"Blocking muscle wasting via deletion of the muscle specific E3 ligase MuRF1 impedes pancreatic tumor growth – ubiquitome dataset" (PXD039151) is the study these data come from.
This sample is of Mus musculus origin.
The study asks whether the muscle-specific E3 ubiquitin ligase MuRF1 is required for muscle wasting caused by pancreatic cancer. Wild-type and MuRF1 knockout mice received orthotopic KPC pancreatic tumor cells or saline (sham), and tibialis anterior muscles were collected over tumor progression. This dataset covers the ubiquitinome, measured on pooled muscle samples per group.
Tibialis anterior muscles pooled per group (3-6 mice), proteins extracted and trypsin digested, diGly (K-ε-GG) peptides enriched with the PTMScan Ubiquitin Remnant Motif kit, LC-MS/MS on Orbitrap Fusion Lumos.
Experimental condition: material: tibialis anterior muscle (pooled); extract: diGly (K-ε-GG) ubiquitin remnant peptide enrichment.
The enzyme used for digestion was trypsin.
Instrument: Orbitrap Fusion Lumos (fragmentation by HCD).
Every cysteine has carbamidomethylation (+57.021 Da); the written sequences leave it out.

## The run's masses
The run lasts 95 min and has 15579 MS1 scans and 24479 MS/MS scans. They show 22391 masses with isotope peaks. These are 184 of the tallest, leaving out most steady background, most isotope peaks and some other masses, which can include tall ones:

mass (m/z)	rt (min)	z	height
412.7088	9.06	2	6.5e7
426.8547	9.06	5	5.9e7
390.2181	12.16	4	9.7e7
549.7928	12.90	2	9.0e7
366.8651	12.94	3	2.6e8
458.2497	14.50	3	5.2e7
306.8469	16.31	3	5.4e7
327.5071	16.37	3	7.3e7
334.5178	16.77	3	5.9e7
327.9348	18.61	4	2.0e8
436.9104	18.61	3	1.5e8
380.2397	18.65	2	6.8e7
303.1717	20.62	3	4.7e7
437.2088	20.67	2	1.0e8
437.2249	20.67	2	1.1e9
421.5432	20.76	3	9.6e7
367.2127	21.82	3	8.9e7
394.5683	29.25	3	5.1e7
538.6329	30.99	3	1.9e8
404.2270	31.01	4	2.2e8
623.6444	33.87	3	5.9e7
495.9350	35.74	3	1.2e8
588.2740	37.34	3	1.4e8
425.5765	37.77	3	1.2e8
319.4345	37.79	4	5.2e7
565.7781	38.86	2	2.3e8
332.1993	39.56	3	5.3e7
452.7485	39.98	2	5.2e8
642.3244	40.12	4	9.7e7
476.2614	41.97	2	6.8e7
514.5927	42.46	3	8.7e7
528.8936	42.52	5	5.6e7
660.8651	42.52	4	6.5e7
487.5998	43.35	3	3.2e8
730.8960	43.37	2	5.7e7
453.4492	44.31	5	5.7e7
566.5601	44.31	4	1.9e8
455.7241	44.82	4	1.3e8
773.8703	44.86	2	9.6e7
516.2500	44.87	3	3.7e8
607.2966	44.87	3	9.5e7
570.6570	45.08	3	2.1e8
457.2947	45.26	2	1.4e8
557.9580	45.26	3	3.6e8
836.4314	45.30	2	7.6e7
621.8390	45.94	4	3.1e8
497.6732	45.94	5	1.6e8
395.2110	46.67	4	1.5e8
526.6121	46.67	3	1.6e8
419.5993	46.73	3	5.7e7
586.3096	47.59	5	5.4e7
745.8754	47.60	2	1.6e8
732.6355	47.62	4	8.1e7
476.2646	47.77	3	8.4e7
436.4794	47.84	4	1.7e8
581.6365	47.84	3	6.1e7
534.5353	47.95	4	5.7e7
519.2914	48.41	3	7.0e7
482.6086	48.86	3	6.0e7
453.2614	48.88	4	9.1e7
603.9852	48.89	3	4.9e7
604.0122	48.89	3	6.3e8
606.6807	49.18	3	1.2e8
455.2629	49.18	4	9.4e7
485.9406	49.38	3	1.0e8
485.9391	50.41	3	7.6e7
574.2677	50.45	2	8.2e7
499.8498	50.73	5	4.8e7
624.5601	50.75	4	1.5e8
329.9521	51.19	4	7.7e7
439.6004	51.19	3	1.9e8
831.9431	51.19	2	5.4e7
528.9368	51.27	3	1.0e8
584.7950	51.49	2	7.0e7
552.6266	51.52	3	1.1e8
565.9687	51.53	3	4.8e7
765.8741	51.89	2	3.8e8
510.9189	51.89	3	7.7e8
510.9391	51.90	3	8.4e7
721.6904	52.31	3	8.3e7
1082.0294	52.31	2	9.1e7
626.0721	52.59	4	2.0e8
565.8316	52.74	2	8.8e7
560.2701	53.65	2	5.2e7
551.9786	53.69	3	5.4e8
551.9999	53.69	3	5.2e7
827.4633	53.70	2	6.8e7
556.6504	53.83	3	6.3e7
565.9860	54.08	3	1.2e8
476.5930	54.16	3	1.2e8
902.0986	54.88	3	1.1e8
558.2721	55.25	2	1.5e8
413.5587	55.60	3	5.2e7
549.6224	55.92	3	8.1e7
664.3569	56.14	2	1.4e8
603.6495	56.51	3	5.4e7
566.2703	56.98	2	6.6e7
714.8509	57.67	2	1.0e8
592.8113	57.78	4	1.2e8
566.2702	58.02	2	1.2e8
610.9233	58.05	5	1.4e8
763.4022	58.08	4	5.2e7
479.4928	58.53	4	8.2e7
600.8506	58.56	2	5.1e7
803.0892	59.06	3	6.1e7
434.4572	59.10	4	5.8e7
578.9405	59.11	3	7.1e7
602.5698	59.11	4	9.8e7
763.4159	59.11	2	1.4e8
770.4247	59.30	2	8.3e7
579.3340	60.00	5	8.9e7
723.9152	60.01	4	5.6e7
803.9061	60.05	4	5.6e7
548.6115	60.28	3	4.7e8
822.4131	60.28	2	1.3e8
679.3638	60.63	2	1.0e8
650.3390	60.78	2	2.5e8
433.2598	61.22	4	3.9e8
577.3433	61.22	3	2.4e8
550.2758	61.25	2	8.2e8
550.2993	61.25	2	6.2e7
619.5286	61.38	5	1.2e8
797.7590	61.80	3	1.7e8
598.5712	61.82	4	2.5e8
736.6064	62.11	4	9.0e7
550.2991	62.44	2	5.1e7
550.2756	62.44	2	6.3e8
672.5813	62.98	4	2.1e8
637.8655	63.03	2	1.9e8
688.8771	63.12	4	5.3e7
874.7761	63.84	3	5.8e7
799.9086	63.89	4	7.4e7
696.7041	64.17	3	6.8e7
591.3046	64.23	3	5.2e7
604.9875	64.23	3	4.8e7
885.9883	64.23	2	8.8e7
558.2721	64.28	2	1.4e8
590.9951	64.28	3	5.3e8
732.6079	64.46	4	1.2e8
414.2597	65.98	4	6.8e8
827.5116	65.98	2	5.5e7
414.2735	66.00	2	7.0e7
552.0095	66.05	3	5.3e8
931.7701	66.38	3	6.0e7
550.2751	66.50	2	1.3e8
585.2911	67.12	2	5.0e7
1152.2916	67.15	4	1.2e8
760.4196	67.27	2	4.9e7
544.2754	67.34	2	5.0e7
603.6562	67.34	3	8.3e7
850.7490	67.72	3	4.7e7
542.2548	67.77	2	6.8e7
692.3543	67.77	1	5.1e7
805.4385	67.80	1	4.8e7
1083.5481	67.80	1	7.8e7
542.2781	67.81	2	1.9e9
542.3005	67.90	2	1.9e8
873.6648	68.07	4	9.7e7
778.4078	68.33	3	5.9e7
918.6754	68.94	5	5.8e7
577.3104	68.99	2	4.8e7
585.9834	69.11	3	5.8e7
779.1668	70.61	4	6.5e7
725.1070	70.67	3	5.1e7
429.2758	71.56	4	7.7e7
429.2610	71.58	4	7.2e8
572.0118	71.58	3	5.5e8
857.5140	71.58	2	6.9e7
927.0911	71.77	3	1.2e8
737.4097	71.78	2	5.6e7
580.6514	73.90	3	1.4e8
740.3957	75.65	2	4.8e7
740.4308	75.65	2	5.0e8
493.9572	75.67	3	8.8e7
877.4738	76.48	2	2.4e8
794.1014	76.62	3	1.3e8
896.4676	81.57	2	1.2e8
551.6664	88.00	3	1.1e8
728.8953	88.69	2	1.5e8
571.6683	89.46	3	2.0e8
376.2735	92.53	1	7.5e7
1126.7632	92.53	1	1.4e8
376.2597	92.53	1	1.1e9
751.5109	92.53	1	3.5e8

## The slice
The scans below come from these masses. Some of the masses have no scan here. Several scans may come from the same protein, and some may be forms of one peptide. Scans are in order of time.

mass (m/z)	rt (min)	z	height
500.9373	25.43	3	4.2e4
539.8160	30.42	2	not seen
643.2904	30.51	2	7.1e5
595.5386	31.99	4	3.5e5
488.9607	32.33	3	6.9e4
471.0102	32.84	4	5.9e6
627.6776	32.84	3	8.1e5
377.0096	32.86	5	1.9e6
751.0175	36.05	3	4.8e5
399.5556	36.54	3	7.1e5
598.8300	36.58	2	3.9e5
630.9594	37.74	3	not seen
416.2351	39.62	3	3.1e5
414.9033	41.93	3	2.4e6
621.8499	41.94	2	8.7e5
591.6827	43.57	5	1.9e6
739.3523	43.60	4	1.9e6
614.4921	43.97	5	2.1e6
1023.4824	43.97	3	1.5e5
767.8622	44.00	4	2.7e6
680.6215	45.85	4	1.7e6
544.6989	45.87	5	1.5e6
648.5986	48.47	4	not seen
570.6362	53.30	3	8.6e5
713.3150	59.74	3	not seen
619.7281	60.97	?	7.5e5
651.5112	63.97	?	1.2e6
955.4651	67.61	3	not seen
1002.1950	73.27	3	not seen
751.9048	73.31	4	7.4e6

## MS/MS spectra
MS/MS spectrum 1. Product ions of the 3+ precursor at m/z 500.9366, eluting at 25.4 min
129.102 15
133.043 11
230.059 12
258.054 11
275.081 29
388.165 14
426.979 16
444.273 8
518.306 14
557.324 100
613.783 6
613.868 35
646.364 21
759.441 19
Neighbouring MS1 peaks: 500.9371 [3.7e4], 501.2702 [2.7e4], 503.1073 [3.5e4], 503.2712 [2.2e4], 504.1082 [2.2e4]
Assigned peaks: 518.306: y_3 +K[+114.0429]TR | 646.364: y_4 +Q | 759.441: y_5 +L | 444.273: y_6^2 +K | 557.324: y_8^2 +PE | 613.868: y_9^2 +L | 275.081: b_2 +CN | 388.165: b_3 +L | 258.054: b_2-NH3 | 133.043: a_1
Best candidate: CNLPEKLQK[+114.0429]TR
Probability: 0.99

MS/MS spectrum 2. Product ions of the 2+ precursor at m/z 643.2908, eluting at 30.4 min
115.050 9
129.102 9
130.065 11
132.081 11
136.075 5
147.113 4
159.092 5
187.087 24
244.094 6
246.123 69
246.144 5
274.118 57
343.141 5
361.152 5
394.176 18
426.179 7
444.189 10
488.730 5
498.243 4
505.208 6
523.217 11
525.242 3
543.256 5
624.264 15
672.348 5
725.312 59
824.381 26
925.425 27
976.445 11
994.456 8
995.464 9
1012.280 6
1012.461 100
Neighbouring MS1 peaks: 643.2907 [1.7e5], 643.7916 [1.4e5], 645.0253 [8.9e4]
Assigned peaks: 147.113: y_1 +K | 394.176: y_3 +CS | 523.217: y_4 +E | 624.264: y_5 +T | 725.312: y_6 +T | 824.381: y_7 +V | 925.425: y_8 +T | 1012.461: y_9 +S | 274.118: b_2 +SW | 361.152: b_3 +S | 129.102: y_1-H2O | 505.208: y_4-H2O | 994.456: y_9-H2O | 343.141: b_3-H2O | 444.189: b_4-H2O | 543.256: b_5-H2O | 246.123: a_2 | 159.092: imm. W | 995.464: y_9-H2O 13C
Best candidate: SWSTVTTECSK
Probability: 0.99

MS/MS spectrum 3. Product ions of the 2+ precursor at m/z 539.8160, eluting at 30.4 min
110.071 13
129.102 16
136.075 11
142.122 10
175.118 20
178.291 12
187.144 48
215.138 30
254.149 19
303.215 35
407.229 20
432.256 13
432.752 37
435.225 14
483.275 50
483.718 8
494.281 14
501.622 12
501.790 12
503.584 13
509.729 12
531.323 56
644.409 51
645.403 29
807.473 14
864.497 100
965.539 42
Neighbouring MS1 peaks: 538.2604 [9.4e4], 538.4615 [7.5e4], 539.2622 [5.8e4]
Assigned peaks: 175.118: y_1 +R | 303.215: y_2 +K | 432.256: y_3 +E | 531.323: y_4 +V | 644.409: y_5 +I | 807.473: y_6 +Y | 864.497: y_7 +G | 432.752: y_7^2 | 965.539: y_8 +T | 483.275: y_8^2 | 215.138: b_2 +LT | 435.225: b_4 +GY | 254.149: b_3-H2O | 187.144: a_2 | 407.229: a_4 | 136.075: imm. Y
Best candidate: LTGYIVEKR
Probability: 0.35
Competing matches: ITGYLVEKR, probability 0.30; ITGYIVEKR, probability 0.30
Leucine and isoleucine cannot be told apart here.

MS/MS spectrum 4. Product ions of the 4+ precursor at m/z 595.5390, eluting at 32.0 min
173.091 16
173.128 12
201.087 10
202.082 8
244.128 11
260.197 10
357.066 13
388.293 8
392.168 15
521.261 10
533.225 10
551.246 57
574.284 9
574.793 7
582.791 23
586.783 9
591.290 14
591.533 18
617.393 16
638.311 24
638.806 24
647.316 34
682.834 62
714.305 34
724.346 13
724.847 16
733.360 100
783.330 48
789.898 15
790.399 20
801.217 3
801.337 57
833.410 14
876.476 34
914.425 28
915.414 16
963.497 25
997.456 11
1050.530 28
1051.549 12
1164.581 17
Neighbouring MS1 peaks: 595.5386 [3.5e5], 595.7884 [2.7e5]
Assigned peaks: 260.197: y_2 +IK | 388.293: y_3 +K | 617.393: y_5 +TQ | 876.476: y_8 +GSD | 963.497: y_9 +S | 1050.530: y_10 +S | 1164.581: y_11 +N | 582.791: y_11^2 | 647.316: y_12^2 +E | 682.834: y_13^2 +A | 733.360: y_14^2 +T | 789.898: y_15^2 +L | 833.410: y_16^2 +S | 244.128: b_2 +KD | 551.246: b_5 +SGY | 714.305: b_6 +Y | 801.337: b_7 +S | 914.425: b_8 +L | 574.284: y_11-NH3^2 | 638.311: y_12-H2O^2 | 638.806: y_12-NH3^2 | 724.346: y_14-H2O^2 | 724.847: y_14-NH3^2 | 533.225: b_5-H2O | 783.330: b_7-H2O | 392.168: b_7-H2O^2 | 997.456: b_9-H2O | 591.290: precursor-NH3^4 | 173.091: int. TA | 201.087: int. AE | 202.082: int. NS | 790.399: y_15^2 13C
Best candidate: KDSGYYSLTAENSSGSDTQKIK
Probability: 0.99

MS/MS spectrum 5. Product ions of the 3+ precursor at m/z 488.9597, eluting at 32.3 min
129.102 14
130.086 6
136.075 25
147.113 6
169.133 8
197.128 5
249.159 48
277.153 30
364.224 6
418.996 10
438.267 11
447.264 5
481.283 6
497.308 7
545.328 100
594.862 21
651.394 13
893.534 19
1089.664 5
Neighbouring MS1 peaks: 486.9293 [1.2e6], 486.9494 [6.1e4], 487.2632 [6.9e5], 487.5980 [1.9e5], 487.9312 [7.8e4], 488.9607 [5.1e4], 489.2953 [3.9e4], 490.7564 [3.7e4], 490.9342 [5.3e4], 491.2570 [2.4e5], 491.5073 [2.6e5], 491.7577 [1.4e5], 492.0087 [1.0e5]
Assigned peaks: 147.113: y_1 +K | 438.267: y_4 +PPP | 651.394: y_6 +GR | 893.534: y_7 +K[+114.0429] | 447.264: y_7^2 | 1089.664: y_9 +PV | 545.328: y_9^2 | 594.862: y_10^2 +V | 277.153: b_2 +LY | 129.102: y_1-H2O | 130.086: y_1-NH3 | 249.159: a_2 | 169.133: int. VP-CO | 197.128: int. VP | 136.075: imm. Y
Best candidate: LYVPVK[+114.0429]GRPPPK
Probability: 0.99

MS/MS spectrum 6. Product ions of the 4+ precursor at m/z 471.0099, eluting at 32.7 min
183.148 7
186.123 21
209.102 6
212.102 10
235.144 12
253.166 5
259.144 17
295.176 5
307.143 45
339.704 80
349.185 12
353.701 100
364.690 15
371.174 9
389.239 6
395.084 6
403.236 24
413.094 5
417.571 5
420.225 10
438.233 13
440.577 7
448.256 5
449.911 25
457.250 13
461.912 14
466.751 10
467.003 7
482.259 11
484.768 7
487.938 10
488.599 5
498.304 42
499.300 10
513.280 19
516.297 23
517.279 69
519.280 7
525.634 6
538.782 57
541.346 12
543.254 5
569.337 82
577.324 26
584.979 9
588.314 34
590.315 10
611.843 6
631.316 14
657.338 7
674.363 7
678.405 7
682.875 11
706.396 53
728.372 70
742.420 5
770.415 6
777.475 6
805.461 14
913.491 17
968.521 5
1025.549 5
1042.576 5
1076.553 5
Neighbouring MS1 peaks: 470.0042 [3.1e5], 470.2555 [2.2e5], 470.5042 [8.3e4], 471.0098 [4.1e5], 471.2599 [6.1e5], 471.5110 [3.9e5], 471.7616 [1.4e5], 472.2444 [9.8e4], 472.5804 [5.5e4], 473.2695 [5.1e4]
Assigned peaks: 307.143: y_2 +CK | 420.225: y_3 +I | 517.279: y_4 +P | 259.144: y_4^2 | 631.316: y_5 +N | 728.372: y_6 +P | 364.690: y_6^2 | 913.491: y_8 +GK | 457.250: y_8^2 | 1076.553: y_9 +Y | 538.782: y_9^2 | 588.314: y_10^2 +V | 438.233: y_11^3 +H | 461.912: y_12^3 +A | 498.304: b_4 | 569.337: b_5 +A | 706.396: b_6 +H | 353.701: b_6^2 | 805.461: b_7 +V | 403.236: b_7^2 | 968.521: b_8 +Y | 484.768: b_8^2 | 1025.549: b_9 +G | 513.280: b_9^2 | 577.324: b_10^2 +K | 417.571: b_11^3 +P | 682.875: b_12^2 +N | 487.938: b_13^3 +P | 525.634: b_14^3 +I | 253.166: b_2-NH3 | 674.363: b_12-NH3^2 | 541.346: a_5 | 678.405: a_6 | 777.475: a_7 | 466.751: precursor-NH3^4 | 186.123: int. GK | 209.102: int. AH | 212.102: int. PN | 349.185: int. YGK | 371.174: int. PIC | 448.256: int. VYGK | 467.003: precursor-NH3^4 13C
Best candidate: LRVEAHVYGKPNPICK
Probability: 0.99

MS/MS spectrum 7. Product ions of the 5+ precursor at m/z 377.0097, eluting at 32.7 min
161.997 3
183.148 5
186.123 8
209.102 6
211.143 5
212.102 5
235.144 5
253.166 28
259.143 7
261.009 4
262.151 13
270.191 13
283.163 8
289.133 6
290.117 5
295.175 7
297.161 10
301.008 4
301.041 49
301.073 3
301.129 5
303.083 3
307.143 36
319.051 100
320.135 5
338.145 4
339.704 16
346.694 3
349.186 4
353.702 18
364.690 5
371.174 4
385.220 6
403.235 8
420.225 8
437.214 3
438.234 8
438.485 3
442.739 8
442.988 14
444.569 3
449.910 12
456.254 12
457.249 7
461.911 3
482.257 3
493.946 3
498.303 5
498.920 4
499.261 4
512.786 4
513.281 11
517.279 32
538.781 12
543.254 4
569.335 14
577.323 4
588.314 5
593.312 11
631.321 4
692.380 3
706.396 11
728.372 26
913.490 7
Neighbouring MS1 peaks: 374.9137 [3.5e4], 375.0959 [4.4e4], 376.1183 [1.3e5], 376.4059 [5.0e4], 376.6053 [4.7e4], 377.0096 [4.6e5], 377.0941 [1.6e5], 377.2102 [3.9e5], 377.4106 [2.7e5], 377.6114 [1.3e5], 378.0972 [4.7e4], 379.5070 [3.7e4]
Same neutral mass as scan 6, at another charge and at about the same time. The peaks in common include that scan's y_6, y_6^2, y_8, y_8^2, y_9^2, y_10^2, y_11^3 and y_12^3.
Assigned peaks: 307.143: y_2 +CK | 420.225: y_3 +I | 517.279: y_4 +P | 259.143: y_4^2 | 631.321: y_5 +N | 728.372: y_6 +P | 364.690: y_6^2 | 913.490: y_8 +GK | 457.249: y_8^2 | 538.781: y_9^2 +Y | 588.314: y_10^2 +V | 438.234: y_11^3 +H | 461.911: y_12^3 +A | 270.191: b_2 +LR | 498.303: b_4 +VE | 569.335: b_5 +A | 706.396: b_6 +H | 353.702: b_6^2 | 403.235: b_7^2 +V | 513.281: b_9^2 +YG | 577.323: b_10^2 +K | 385.220: b_10^3 | 289.133: y_2-H2O | 290.117: y_2-NH3 | 253.166: b_2-NH3 | 183.148: int. PI-CO | 186.123: int. GK | 209.102: int. AH | 211.143: int. PI | 212.102: int. PN | 320.135: int. EAH-H2O | 338.145: int. EAH | 349.186: int. YGK | 371.174: int. PIC | 437.214: int. VEAH | 456.254: int. RVEA
Best candidate: LRVEAHVYGKPNPICK
Probability: 0.99

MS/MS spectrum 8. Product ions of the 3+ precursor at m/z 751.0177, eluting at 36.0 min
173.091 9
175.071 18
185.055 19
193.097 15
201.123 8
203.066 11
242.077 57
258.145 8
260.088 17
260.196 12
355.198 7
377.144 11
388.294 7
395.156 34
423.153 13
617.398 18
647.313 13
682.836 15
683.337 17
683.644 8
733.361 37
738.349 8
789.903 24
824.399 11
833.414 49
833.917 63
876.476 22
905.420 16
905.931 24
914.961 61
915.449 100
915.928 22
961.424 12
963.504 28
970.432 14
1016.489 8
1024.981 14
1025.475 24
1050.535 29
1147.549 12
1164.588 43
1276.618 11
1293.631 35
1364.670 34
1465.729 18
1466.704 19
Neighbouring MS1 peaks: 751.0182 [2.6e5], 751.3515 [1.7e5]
Against scan 4, the neutral mass is about 128.10 Da lighter. Shared peaks include scan 4's y_9, y_10, y_11, y_12^2, y_13^2, y_14^2, y_15^2 and y_16^2. Shifted by that mass: that scan's b_5 to 423.153 (b_4 here).
Assigned peaks: 260.196: y_2 +IK | 388.294: y_3 +K | 617.398: y_5 +TQ | 876.476: y_8 +GSD | 963.504: y_9 +S | 1050.535: y_10 +S | 1164.588: y_11 +N | 1293.631: y_12 +E | 647.313: y_12^2 | 1364.670: y_13 +A | 682.836: y_13^2 | 1465.729: y_14 +T | 733.361: y_14^2 | 789.903: y_15^2 +L | 833.414: y_16^2 +S | 914.961: y_17^2 +Y | 1024.981: y_19^2 +GY | 203.066: b_2 +DS | 260.088: b_3 +G | 423.153: b_4 +Y | 1147.549: y_11-NH3 | 1276.618: y_12-NH3 | 824.399: y_16-H2O^2 | 905.931: y_17-H2O^2 | 1016.489: y_19-NH3^2 | 185.055: b_2-H2O | 242.077: b_3-H2O | 175.071: a_2 | 395.156: a_4 | 173.091: int. TA | 201.123: int. SL | 683.337: y_13^2 13C | 833.917: y_16^2 13C | 1025.475: y_19^2 13C
Best candidate: DSGYYSLTAENSSGSDTQKIK
Probability: 0.99

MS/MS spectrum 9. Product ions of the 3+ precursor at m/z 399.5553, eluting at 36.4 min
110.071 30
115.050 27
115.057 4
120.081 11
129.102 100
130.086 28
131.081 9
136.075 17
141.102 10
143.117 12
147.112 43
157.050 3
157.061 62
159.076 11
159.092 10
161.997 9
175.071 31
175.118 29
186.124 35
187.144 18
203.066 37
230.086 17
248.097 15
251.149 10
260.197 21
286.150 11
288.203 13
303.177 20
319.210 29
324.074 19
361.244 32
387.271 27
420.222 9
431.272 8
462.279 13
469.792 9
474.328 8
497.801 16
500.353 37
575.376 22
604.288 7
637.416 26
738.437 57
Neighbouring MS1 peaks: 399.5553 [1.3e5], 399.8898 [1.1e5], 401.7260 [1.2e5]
Assigned peaks: 147.112: y_1 +K | 260.197: y_2 +L | 361.244: y_3 +T | 474.328: y_4 +I | 575.376: y_5 +T | 738.437: y_6 +Y | 462.279: y_8^2 +GK | 497.801: y_9^2 +A | 203.066: b_2 +SD | 129.102: y_1-H2O | 130.086: y_1-NH3 | 175.071: a_2 | 420.222: int. AGKY | 136.075: imm. Y
Best candidate: SDAGKYTITLK
Probability: 0.99

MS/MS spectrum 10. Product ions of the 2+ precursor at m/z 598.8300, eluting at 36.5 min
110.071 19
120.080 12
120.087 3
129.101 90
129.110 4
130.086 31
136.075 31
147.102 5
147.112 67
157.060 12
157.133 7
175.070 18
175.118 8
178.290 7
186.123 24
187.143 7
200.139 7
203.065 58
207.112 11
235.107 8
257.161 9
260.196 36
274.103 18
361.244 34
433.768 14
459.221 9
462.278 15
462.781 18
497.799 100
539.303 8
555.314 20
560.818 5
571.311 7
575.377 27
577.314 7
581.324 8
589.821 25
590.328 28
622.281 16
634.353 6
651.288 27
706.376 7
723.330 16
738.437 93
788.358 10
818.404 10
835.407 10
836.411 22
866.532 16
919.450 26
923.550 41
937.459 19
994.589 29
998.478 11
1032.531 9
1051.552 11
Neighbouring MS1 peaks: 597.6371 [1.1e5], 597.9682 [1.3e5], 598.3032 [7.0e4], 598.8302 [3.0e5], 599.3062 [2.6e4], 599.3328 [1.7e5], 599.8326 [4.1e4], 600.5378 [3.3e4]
Same neutral mass as scan 9, in a different charge state and at about the same time. Shared peaks include that scan's b_2, y_1, y_2, y_3, y_5, y_6, y_8^2 and y_9^2.
Assigned peaks: 147.112: y_1 +K | 260.196: y_2 +L | 361.244: y_3 +T | 575.377: y_5 +TI | 738.437: y_6 +Y | 866.532: y_7 +K | 433.768: y_7^2 | 923.550: y_8 +G | 462.278: y_8^2 | 994.589: y_9 +A | 497.799: y_9^2 | 555.314: y_10^2 +D | 203.065: b_2 +SD | 274.103: b_3 +A | 459.221: b_5 +GK | 622.281: b_6 +Y | 723.330: b_7 +T | 836.411: b_8 +I | 937.459: b_9 +T | 129.101: y_1-H2O | 130.086: y_1-NH3 | 818.404: b_8-H2O | 919.450: b_9-H2O | 1032.531: b_10-H2O | 175.070: a_2 | 589.821: precursor-H2O^2 | 186.123: int. GK | 257.161: int. AGK | 136.075: imm. Y
Best candidate: SDAGKYTITLK
Probability: 0.99

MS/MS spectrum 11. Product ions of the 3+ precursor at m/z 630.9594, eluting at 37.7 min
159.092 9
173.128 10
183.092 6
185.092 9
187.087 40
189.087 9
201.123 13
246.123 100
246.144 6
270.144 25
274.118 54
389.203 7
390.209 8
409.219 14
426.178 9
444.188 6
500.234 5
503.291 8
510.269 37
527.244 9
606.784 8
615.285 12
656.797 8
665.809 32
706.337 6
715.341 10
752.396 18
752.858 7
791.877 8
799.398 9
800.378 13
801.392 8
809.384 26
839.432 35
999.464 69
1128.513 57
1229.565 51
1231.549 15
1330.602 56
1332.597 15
Against scan 2, the neutral mass is about 605.29 Da heavier. Recurring here: that scan's b_2. Moved by the same mass: scan 2's y_1 to 752.396 (y_5 here), y_3 to 999.464 (y_7 here), y_4 to 1128.513 (y_8 here), y_5 to 1229.565 (y_9 here), y_6 to 1330.602 (y_10 here).
Assigned peaks: 409.219: y_3 +SFR | 510.269: y_4 +T | 752.396: y_5 +K[+114.0429] | 839.432: y_6 +S | 999.464: y_7 +C | 500.234: y_7^2 | 1128.513: y_8 +E | 1229.565: y_9 +T | 615.285: y_9^2 | 1330.602: y_10 +T | 665.809: y_10^2 | 715.341: y_11^2 +V | 809.384: y_13^2 +ST | 274.118: b_2 +SW | 656.797: y_10-H2O^2 | 706.337: y_11-H2O^2 | 800.378: y_13-H2O^2 | 444.188: b_4-H2O | 246.123: a_2 | 173.128: int. TV-CO | 189.087: int. ST | 201.123: int. TV | 389.203: int. STVT | 159.092: imm. W
Best candidate: SWSTVTTECSK[+114.0429]TSFR
Probability: 0.99

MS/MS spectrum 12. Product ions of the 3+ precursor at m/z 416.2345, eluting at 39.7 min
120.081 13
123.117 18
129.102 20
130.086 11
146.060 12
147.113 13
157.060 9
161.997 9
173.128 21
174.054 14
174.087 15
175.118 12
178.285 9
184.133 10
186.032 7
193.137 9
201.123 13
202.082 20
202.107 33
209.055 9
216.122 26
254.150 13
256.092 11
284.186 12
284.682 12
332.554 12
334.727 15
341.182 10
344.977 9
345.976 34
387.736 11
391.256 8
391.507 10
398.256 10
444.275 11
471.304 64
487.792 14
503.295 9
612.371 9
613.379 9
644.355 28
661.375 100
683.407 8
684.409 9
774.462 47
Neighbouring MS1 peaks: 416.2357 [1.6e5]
Assigned peaks: 147.113: y_1 +K | 471.304: y_4 +ARP | 661.375: y_5 +W[+3.9949] | 774.462: y_6 +I | 387.736: y_6^2 | 444.275: y_7^2 +L | 487.792: y_8^2 +S | 202.082: b_2 +NS | 129.102: y_1-H2O | 130.086: y_1-NH3 | 644.355: y_5-NH3 | 256.092: b_3-NH3 | 174.087: a_2 | 173.128: int. SL-CO | 201.123: int. SL
Best candidate: NSASLIW[+3.9949]ARPK
Probability: 0.90

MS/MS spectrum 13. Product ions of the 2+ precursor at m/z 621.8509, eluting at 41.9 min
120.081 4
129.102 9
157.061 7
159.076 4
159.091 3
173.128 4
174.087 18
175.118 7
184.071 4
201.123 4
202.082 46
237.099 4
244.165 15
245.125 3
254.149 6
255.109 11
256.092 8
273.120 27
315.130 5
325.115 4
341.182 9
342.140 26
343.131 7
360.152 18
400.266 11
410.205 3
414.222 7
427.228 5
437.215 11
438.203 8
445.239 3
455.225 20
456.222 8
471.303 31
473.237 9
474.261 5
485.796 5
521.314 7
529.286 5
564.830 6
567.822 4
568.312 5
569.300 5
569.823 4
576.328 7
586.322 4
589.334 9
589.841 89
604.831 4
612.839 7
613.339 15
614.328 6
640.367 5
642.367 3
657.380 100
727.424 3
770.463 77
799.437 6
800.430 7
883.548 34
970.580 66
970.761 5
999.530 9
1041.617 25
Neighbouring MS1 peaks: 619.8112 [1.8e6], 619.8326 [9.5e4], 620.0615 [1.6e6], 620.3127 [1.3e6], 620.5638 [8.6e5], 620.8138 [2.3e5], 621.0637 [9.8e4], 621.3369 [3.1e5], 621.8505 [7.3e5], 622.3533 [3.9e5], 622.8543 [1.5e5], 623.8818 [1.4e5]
Relative to scan 12, this peptide measures about 3.99 Da lighter. Recurring here: scan 12's b_2 and y_4. Shifted by that mass, divided by the ion's charge: that scan's y_5 to 657.380, y_6 to 770.463, y_8^2 to 485.796.
Assigned peaks: 244.165: y_2 +PK | 400.266: y_3 +R | 471.303: y_4 +A | 657.380: y_5 +W | 770.463: y_6 +I | 883.548: y_7 +L | 970.580: y_8 +S | 485.796: y_8^2 | 1041.617: y_9 +A | 521.314: y_9^2 | 564.830: y_10^2 +S | 202.082: b_2 +NS | 273.120: b_3 +A | 360.152: b_4 +S | 473.237: b_5 +L | 586.322: b_6 +I | 999.530: b_9 +WAR | 129.102: y_1-H2O | 184.071: b_2-H2O | 255.109: b_3-H2O | 256.092: b_3-NH3 | 342.140: b_4-H2O | 455.225: b_5-H2O | 568.312: b_6-H2O | 174.087: a_2 | 245.125: a_3 | 445.239: a_5 | 612.839: precursor-H2O^2 | 613.339: precursor-NH3^2 | 159.076: int. SA | 173.128: int. SL-CO | 201.123: int. SL | 414.222: int. WAR | 159.091: imm. W
Best candidate: NSASLIWARPK
Probability: 0.99

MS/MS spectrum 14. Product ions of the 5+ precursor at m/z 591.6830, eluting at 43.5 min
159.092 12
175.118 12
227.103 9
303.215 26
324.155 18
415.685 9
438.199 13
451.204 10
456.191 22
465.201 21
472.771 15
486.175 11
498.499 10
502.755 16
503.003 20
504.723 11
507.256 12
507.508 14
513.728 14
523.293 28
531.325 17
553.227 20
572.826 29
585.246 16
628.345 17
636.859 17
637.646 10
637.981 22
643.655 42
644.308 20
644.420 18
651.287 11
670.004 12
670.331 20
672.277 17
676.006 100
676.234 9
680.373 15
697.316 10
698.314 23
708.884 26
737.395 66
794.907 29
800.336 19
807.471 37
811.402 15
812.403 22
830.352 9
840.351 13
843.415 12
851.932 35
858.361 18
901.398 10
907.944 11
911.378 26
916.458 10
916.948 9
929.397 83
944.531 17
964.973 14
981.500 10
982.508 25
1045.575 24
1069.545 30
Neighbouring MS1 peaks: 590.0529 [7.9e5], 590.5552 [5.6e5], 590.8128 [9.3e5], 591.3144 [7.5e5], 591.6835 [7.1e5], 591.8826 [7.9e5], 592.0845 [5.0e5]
Assigned peaks: 175.118: y_1 +R | 303.215: y_2 +K | 531.325: y_4 +VE | 807.471: y_6 +YI | 944.531: y_7 +H | 472.771: y_7^2 | 1045.575: y_8 +T | 523.293: y_8^2 | 572.826: y_9^2 +V | 636.859: y_10^2 +Q | 680.373: y_11^2 +S | 708.884: y_12^2 +G | 737.395: y_13^2 +G | 794.907: y_14^2 +D | 851.932: y_15^2 +N | 916.458: y_16^2 +E | 964.973: y_17^2 +P | 643.655: y_17^3 | 676.006: y_18^3 +P | 486.175: b_4 | 585.246: b_5 +V | 672.277: b_6 +S | 858.361: b_7 +W | 929.397: b_8 +A | 465.201: b_8^2 | 513.728: b_9^2 +P | 628.345: y_10-NH3^2 | 843.415: y_15-NH3^2 | 907.944: y_16-NH3^2 | 840.351: b_7-H2O | 911.378: b_8-H2O | 456.191: b_8-H2O^2 | 504.723: b_9-H2O^2 | 901.398: a_8 | 227.103: int. PE | 324.155: int. PPE | 438.199: int. PPEN | 553.227: int. PPEND | 159.092: imm. W
Best candidate: TSCHVSWAPPENDGGSQVTHYIVEKR
Probability: 0.99

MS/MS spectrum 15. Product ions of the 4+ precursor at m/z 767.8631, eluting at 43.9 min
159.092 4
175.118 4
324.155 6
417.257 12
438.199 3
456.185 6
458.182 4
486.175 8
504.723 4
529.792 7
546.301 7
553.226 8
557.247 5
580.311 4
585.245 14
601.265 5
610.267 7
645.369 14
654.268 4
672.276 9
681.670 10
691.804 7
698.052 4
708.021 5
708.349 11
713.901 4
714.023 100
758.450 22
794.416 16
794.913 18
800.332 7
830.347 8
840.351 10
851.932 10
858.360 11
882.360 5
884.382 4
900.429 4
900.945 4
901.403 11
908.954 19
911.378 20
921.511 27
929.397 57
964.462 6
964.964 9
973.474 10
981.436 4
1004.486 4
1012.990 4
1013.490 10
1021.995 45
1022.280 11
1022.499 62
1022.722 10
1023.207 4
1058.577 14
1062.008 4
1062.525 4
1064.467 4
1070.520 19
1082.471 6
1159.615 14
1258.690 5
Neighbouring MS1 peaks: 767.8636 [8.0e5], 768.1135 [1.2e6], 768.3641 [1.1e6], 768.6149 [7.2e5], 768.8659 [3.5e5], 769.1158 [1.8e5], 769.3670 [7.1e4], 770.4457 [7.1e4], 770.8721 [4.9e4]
Against scan 14, the neutral mass is about 114.04 Da heavier. The peaks in common include that scan's b_4, b_5, b_6, b_7, b_8 and y_1. Shifted by that mass, divided by the ion's charge: scan 14's y_2 to 417.257, y_4 to 645.369, y_6 to 921.511, y_7 to 1058.577, y_7^2 to 529.792.
Assigned peaks: 175.118: y_1 +R | 417.257: y_2 +K[+114.0429] | 546.301: y_3 +E | 645.369: y_4 +V | 758.450: y_5 +I | 921.511: y_6 +Y | 1058.577: y_7 +H | 529.792: y_7^2 | 1159.615: y_8 +T | 580.311: y_8^2 | 1258.690: y_9 +V | 794.416: y_13^2 | 851.932: y_14^2 +D | 908.954: y_15^2 +N | 973.474: y_16^2 +E | 1021.995: y_17^2 +P | 681.670: y_17^3 | 1070.520: y_18^2 +P | 714.023: y_18^3 | 486.175: b_4 | 585.245: b_5 +V | 672.276: b_6 +S | 858.360: b_7 +W | 929.397: b_8 +A | 900.429: y_15-NH3^2 | 964.462: y_16-H2O^2 | 964.964: y_16-NH3^2 | 1012.990: y_17-H2O^2 | 1013.490: y_17-NH3^2 | 1062.008: y_18-NH3^2 | 654.268: b_6-H2O | 840.351: b_7-H2O | 911.378: b_8-H2O | 504.723: b_9-H2O^2 | 458.182: a_4 | 557.247: a_5 | 901.403: a_8 | 324.155: int. PPE | 438.199: int. PPEN | 553.226: int. PPEND | 159.092: imm. W | 794.913: y_13^2 13C | 1022.499: y_17^2 13C
Best candidate: TSCHVSWAPPENDGGSQVTHYIVEK[+114.0429]R
Probability: 0.99

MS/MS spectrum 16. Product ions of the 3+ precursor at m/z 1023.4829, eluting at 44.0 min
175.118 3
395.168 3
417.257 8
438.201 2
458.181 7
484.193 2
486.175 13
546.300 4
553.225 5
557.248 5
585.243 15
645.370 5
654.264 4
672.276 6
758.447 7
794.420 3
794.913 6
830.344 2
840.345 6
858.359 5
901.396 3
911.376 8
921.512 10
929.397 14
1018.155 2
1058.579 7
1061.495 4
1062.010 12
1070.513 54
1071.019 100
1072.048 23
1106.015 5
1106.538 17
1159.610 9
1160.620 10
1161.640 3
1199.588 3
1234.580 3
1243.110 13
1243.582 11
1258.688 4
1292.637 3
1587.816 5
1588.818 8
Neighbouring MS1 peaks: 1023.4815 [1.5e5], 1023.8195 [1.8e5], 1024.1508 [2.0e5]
The same neutral mass as scan 15, in a different charge state and at about the same time. Recurring here: scan 15's y_4, y_5, y_6, y_7, y_8, y_9, y_13^2 and y_18^2.
Assigned peaks: 175.118: y_1 +R | 417.257: y_2 +K[+114.0429] | 546.300: y_3 +E | 645.370: y_4 +V | 758.447: y_5 +I | 921.512: y_6 +Y | 1058.579: y_7 +H | 1159.610: y_8 +T | 1258.688: y_9 +V | 1587.816: y_13 | 794.420: y_13^2 | 1070.513: y_18^2 | 486.175: b_4 | 585.243: b_5 +V | 672.276: b_6 +S | 858.359: b_7 +W | 929.397: b_8 +A | 1062.010: y_18-NH3^2 | 654.264: b_6-H2O | 840.345: b_7-H2O | 911.376: b_8-H2O | 458.181: a_4 | 557.248: a_5 | 901.396: a_8 | 438.201: int. PPEN | 484.193: int. SCHV | 553.225: int. PPEND | 1071.019: y_18^2 13C | 1160.620: y_8 13C | 1588.818: y_13 13C
Best candidate: TSCHVSWAPPENDGGSQVTHYIVEK[+114.0429]R
Probability: 0.99

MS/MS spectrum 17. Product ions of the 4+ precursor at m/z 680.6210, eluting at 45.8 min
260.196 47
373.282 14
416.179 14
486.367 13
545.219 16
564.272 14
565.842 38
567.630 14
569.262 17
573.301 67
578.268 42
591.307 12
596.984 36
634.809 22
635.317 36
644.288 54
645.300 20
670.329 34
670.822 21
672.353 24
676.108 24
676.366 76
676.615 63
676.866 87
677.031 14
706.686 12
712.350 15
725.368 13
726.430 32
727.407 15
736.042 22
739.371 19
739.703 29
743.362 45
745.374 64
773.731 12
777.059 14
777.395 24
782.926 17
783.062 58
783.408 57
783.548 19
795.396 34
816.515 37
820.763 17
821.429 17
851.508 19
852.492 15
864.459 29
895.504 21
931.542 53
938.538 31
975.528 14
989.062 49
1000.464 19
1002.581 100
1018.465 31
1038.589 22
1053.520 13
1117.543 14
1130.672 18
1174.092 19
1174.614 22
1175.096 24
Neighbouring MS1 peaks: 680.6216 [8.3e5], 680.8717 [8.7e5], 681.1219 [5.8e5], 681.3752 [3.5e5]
Assigned peaks: 260.196: y_2 +IK | 373.282: y_3 +I | 486.367: y_4 +L | 816.515: y_8 | 931.542: y_9 +D | 1002.581: y_10 +A | 1130.672: y_11 +K | 565.842: y_11^2 | 726.430: y_14^2 +AIH | 851.508: y_16^2 +HL | 938.538: y_18^2 +SS | 989.062: y_19^2 +T | 1038.589: y_20^2 +V | 864.459: y_25^3 | 416.179: b_4 | 545.219: b_5 +E | 644.288: b_6 +V | 743.362: b_7 +V | 1018.465: b_10 +TSS | 578.268: b_11^2 +H | 634.809: b_12^2 +L | 670.329: b_13^2 +A | 795.396: b_15^2 +IH | 573.301: b_16^3 +K | 596.984: b_17^3 +A | 635.317: b_18^3 +D | 712.350: b_21^3 +GSS | 1117.543: b_22^2 +V | 745.374: b_22^3 | 1174.092: b_23^2 +L | 783.062: b_23^3 | 820.763: b_24^3 +I | 1000.464: b_10-H2O | 569.262: b_11-H2O^2 | 676.108: precursor-H2O^4 | 676.366: precursor-NH3^4 | 676.615: precursor-NH3^4 13C | 676.866: precursor-NH3^4 13C2
Best candidate: KGDDEVVTSSHLAIHKADGSSVLIIK
Probability: 0.99

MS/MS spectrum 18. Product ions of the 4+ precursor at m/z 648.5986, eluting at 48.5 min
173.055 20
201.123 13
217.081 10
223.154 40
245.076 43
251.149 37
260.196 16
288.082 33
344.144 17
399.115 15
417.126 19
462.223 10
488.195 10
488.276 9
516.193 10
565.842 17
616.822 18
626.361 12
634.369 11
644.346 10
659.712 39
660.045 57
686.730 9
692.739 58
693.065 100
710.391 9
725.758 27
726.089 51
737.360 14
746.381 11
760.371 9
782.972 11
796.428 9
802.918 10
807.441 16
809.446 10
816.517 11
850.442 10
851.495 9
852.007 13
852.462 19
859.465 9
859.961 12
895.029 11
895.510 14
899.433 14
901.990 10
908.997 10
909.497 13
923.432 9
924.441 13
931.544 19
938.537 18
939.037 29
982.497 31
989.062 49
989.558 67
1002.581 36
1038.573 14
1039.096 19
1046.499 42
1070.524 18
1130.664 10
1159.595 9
Relative to scan 17, this peptide measures about 128.09 Da lighter. Shared peaks include that scan's y_8, y_9, y_10, y_11, y_11^2, y_16^2, y_18^2 and y_19^2. Moved by the same mass: that scan's b_4 to 288.082 (b_3 here), b_5 to 417.126 (b_4 here), b_6 to 516.193 (b_5 here).
Assigned peaks: 260.196: y_2 +IK | 816.517: y_8 | 931.544: y_9 +D | 1002.581: y_10 +A | 1130.664: y_11 +K | 565.842: y_11^2 | 634.369: y_12^2 +H | 782.972: y_15^2 +LAI | 851.495: y_16^2 +H | 895.029: y_17^2 +S | 938.537: y_18^2 +S | 989.062: y_19^2 +T | 659.712: y_19^3 | 692.739: y_20^3 +V | 725.758: y_21^3 +V | 173.055: b_2 +GD | 288.082: b_3 +D | 417.126: b_4 +E | 516.193: b_5 +V | 399.115: b_4-H2O | 488.195: a_5 | 644.346: precursor-NH3^4 | 344.144: int. DEV | 660.045: y_19^3 13C | 726.089: y_21^3 13C | 939.037: y_18^2 13C | 989.558: y_19^2 13C
Best candidate: GDDEVVTSSHLAIHKADGSSVLIIK
Probability: 0.99

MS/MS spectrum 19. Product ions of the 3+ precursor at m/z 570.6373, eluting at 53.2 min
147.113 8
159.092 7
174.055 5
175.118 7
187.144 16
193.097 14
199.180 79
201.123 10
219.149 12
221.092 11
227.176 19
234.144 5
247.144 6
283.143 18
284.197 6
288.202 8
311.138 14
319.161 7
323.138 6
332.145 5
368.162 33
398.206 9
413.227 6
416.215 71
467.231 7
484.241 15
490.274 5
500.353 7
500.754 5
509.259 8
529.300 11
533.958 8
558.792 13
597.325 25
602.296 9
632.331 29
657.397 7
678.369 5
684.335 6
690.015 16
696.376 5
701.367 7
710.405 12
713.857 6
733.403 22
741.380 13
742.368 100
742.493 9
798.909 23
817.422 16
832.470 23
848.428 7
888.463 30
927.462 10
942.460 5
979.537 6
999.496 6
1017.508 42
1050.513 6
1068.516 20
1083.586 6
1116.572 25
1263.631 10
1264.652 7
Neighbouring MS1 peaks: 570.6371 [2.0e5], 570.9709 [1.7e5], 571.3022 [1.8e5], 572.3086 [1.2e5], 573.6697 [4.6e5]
Assigned peaks: 147.113: y_1 +K | 319.161: y_3 +GD | 416.215: y_4 +P | 529.300: y_5 +L | 657.397: y_6 +K | 817.422: y_7 +C | 888.463: y_8 +A | 1017.508: y_9 +E | 509.259: y_9^2 | 1116.572: y_10 +V | 558.792: y_10^2 | 1263.631: y_11 +F | 632.331: y_11^2 | 713.857: y_12^2 +Y | 742.368: y_13^2 +G | 798.909: y_14^2 +I | 227.176: b_2 +II | 284.197: b_3 +G | 696.376: b_12^2 | 398.206: y_4-H2O | 999.496: y_9-H2O | 199.180: a_2 | 193.097: int. GY-CO | 219.149: int. FV-CO | 221.092: int. GY | 247.144: int. FV | 283.143: int. YF-CO | 311.138: int. YF | 368.162: int. GYF | 467.231: int. GYFV
Best candidate: IIGYFVEACKLPGDK
Probability: 0.99

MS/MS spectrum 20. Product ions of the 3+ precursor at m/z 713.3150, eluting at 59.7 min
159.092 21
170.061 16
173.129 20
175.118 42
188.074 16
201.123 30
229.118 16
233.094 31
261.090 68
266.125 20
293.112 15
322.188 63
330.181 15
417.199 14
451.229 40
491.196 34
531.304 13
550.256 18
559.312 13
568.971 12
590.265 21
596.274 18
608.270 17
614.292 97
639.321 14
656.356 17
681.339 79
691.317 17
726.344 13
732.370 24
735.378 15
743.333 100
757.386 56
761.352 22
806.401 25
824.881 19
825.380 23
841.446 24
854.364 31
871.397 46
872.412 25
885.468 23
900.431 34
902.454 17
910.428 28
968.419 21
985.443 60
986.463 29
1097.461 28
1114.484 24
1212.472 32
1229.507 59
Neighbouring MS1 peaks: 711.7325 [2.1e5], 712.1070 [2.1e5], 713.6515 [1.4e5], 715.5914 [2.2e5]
Assigned peaks: 175.118: y_1 +R | 322.188: y_2 +F | 451.229: y_3 +E | 614.292: y_4 +Y | 743.333: y_5 +E | 871.397: y_6 +Q | 985.443: y_7 +N | 1114.484: y_8 +E | 1229.507: y_9 +D | 261.090: b_2 +ME | 608.270: b_5 +FTV | 596.274: y_4-H2O | 854.364: y_6-NH3 | 968.419: y_7-NH3 | 1097.461: y_8-NH3 | 1212.472: y_9-NH3 | 491.196: b_4-H2O | 590.265: b_5-H2O | 691.317: b_6-H2O | 233.094: a_2 | 173.129: int. TV-CO | 201.123: int. TV | 229.118: int. LD | 293.112: int. EY | 417.199: int. TSLD
Best candidate: MEFTVTSLDENQEYEFR
Probability: 0.99

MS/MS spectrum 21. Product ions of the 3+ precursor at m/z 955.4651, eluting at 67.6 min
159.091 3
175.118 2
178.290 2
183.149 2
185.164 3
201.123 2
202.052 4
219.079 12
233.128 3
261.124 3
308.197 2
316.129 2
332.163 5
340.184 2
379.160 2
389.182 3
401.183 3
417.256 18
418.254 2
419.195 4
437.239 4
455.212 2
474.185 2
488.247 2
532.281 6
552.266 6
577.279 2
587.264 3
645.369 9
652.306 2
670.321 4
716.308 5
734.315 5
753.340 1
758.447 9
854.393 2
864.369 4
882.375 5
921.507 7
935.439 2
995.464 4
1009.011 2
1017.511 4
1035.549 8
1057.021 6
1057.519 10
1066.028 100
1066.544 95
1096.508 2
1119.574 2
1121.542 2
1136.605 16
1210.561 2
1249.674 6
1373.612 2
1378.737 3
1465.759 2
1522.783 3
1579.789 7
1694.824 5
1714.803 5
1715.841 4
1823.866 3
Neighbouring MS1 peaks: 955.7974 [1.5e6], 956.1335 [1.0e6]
Assigned peaks: 175.118: y_1 +R | 417.256: y_2 +K[+114.0429] | 532.281: y_3 +D | 645.369: y_4 +I | 758.447: y_5 +I | 921.507: y_6 +Y | 1035.549: y_7 +N | 1136.605: y_8 +T | 1249.674: y_9 +I | 1378.737: y_10 +E | 1465.759: y_11 +S | 1522.783: y_12 +G | 1579.789: y_13 +G | 1694.824: y_14 +D | 1823.866: y_15 +E | 1017.511: y_17^2 +PL | 1066.028: y_18^2 +P | 219.079: b_2 +AM[+15.9949] | 332.163: b_3 +L | 419.195: b_4 +S | 734.315: b_6 +WE | 1119.574: y_8-NH3 | 1009.011: y_17-NH3^2 | 1057.021: y_18-H2O^2 | 1057.519: y_18-NH3^2 | 1121.542: y_19-H2O^2 | 401.183: b_4-H2O | 587.264: b_5-H2O | 670.321: b_6-CH4SO | 716.308: b_6-H2O | 201.123: int. LS | 261.124: int. M[+15.9949]L | 308.197: int. PPL | 316.129: int. WE | 340.184: int. PLE | 379.160: int. TNY | 437.239: int. EPPL | 455.212: int. PLED | 552.266: int. PPLED | 159.091: imm. W
Best candidate: AM[+15.9949]LSWEPPLEDGGSEITNYIIDK[+114.0429]R
Probability: 0.99

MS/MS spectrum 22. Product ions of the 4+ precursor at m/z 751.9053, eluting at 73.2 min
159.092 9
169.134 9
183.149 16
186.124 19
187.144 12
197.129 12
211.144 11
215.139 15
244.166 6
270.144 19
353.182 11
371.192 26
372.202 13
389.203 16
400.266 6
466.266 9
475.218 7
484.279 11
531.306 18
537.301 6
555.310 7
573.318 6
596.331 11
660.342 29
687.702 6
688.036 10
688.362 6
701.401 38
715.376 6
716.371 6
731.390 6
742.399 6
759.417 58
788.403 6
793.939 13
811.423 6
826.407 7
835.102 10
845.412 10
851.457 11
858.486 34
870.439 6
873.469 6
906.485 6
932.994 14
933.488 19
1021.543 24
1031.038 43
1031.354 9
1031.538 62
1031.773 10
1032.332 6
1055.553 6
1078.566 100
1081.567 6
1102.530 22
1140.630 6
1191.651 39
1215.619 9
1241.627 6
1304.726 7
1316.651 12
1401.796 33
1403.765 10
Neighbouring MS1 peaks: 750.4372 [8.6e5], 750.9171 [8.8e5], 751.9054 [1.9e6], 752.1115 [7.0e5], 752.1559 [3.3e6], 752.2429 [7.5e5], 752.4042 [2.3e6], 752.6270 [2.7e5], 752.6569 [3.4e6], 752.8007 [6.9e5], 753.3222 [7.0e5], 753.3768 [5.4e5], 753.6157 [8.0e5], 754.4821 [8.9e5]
Assigned peaks: 244.166: y_2 +PK | 400.266: y_3 +R | 531.306: y_4 +M | 660.342: y_5 +E | 858.486: y_7 +VV | 1021.543: y_8 +Y | 1078.566: y_9 +G | 1191.651: y_10 +I | 596.331: y_10^2 | 1304.726: y_11 +I | 1401.796: y_12 +P | 701.401: y_12^2 | 793.939: y_15^2 +GGA | 851.457: y_16^2 +D | 932.994: y_17^2 +Y | 1031.038: y_19^2 +PV | 687.702: y_19^3 | 811.423: y_22^3 +WGK | 835.102: y_23^3 +A | 906.485: y_25^3 +TL | 389.203: b_4 | 573.318: b_6 +LA | 759.417: b_7 +W | 1140.630: b_11 | 742.399: y_6-NH3 | 270.144: b_3-H2O | 371.192: b_4-H2O | 484.279: b_5-H2O | 555.310: b_6-H2O | 169.134: int. PV-CO | 183.149: int. PI-CO | 186.124: int. GK | 187.144: int. IT-CO | 197.129: int. PV | 211.144: int. PI | 215.139: int. IT | 372.202: int. WGK | 475.218: int. PVYD | 159.092: imm. W | 688.036: y_19^3 13C | 933.488: y_17^2 13C | 1031.538: y_19^2 13C
Best candidate: SSITLAWGKPVYDGGAPIIGYVVEMRPK
Probability: 0.99

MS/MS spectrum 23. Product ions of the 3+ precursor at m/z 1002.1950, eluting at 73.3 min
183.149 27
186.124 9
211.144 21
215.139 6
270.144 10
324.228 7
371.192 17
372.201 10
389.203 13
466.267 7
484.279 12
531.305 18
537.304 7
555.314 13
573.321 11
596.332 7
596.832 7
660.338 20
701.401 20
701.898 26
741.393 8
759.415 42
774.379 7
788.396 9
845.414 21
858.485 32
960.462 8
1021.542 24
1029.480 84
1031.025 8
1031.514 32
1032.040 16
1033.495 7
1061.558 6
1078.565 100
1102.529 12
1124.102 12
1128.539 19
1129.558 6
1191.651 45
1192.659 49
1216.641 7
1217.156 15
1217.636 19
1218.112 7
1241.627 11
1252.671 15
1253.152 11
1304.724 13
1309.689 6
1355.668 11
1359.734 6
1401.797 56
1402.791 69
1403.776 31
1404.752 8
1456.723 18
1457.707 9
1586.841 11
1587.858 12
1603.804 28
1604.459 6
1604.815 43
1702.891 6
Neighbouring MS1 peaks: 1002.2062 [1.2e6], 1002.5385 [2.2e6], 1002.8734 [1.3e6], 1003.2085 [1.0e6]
Same neutral mass as scan 22, at another charge and at about the same time. Recurring here: scan 22's y_7, y_8, y_9, y_10, y_10^2, y_11, y_12 and y_12^2.
Assigned peaks: 531.305: y_4 | 660.338: y_5 +E | 858.485: y_7 +VV | 1021.542: y_8 +Y | 1078.565: y_9 +G | 1191.651: y_10 +I | 596.332: y_10^2 | 1304.724: y_11 +I | 1401.797: y_12 +P | 701.401: y_12^2 | 1586.841: y_15 +GGA | 1216.641: y_22^2 | 389.203: b_4 | 573.321: b_6 +LA | 759.415: b_7 +W | 1603.804: b_16 | 1061.558: y_9-NH3 | 270.144: b_3-H2O | 371.192: b_4-H2O | 484.279: b_5-H2O | 555.314: b_6-H2O | 741.393: b_7-H2O | 183.149: int. PI-CO | 186.124: int. GK | 211.144: int. PI | 215.139: int. IT | 324.228: int. PII | 372.201: int. WGK | 596.832: y_10^2 13C | 701.898: y_12^2 13C | 1192.659: y_10 13C | 1402.791: y_12 13C | 1587.858: y_15 13C | 1604.815: b_16 13C
Best candidate: SSITLAWGKPVYDGGAPIIGYVVEMRPK
Probability: 0.90

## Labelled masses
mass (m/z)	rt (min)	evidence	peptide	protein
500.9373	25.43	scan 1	CNLPEKLQK[+114.0429]TR	Ttn
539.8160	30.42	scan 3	LTGYIVEKR (I or L uncertain)	Ttn
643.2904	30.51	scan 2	SWSTVTTECSK	Ttn
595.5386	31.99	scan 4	KDSGYYSLTAENSSGSDTQKIK	Ttn
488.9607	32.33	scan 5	LYVPVK[+114.0429]GRPPPK	Ttn
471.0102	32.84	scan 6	LRVEAHVYGKPNPICK	Ttn
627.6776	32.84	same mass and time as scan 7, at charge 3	LRVEAHVYGKPNPICK	Ttn
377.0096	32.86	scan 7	LRVEAHVYGKPNPICK	Ttn
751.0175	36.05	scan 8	DSGYYSLTAENSSGSDTQKIK	Ttn
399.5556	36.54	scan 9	SDAGKYTITLK	Ttn
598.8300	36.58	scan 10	SDAGKYTITLK	Ttn
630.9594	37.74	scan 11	SWSTVTTECSK[+114.0429]TSFR	Ttn
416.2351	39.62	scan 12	NSASLIW[+3.9949]ARPK	Ttn
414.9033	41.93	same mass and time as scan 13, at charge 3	NSASLIWARPK	Ttn
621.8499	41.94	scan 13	NSASLIWARPK	Ttn
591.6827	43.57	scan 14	TSCHVSWAPPENDGGSQVTHYIVEKR	Ttn
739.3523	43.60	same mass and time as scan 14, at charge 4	TSCHVSWAPPENDGGSQVTHYIVEKR	Ttn
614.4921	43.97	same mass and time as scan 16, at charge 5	TSCHVSWAPPENDGGSQVTHYIVEK[+114.0429]R	Ttn
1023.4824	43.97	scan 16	TSCHVSWAPPENDGGSQVTHYIVEK[+114.0429]R	Ttn
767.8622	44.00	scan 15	TSCHVSWAPPENDGGSQVTHYIVEK[+114.0429]R	Ttn
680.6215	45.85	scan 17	KGDDEVVTSSHLAIHKADGSSVLIIK	Ttn
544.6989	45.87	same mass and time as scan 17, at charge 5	KGDDEVVTSSHLAIHKADGSSVLIIK	Ttn
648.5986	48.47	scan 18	GDDEVVTSSHLAIHKADGSSVLIIK	Ttn
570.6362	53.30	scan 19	IIGYFVEACKLPGDK	Ttn
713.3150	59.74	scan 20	MEFTVTSLDENQEYEFR	Ttn
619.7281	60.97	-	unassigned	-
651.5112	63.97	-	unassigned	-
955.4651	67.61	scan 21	AM[+15.9949]LSWEPPLEDGGSEITNYIIDK[+114.0429]R	Ttn
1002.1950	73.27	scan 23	SSITLAWGKPVYDGGAPIIGYVVEMRPK	Ttn
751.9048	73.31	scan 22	SSITLAWGKPVYDGGAPIIGYVVEMRPK	Ttn

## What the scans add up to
- Scans 1, 2, 3, 4, 5, 6, 7, 8, 9, 10, 11, 12, 13, 14, 15, 16, 17, 18, 19, 20, 21, 22 and 23: 17 peptides of Titin (Ttn, A2ASS6). These scans cover residues 20300-20327, 20349-20365, 20502-20527, 20705-20720, 20723-20748, 20753-20774, 20993-21003, 21010-21024, 21194-21217, 21308-21316, 21427-21437, 21502-21513, 21621-21635 and 21837-21847 of its 35213 residues.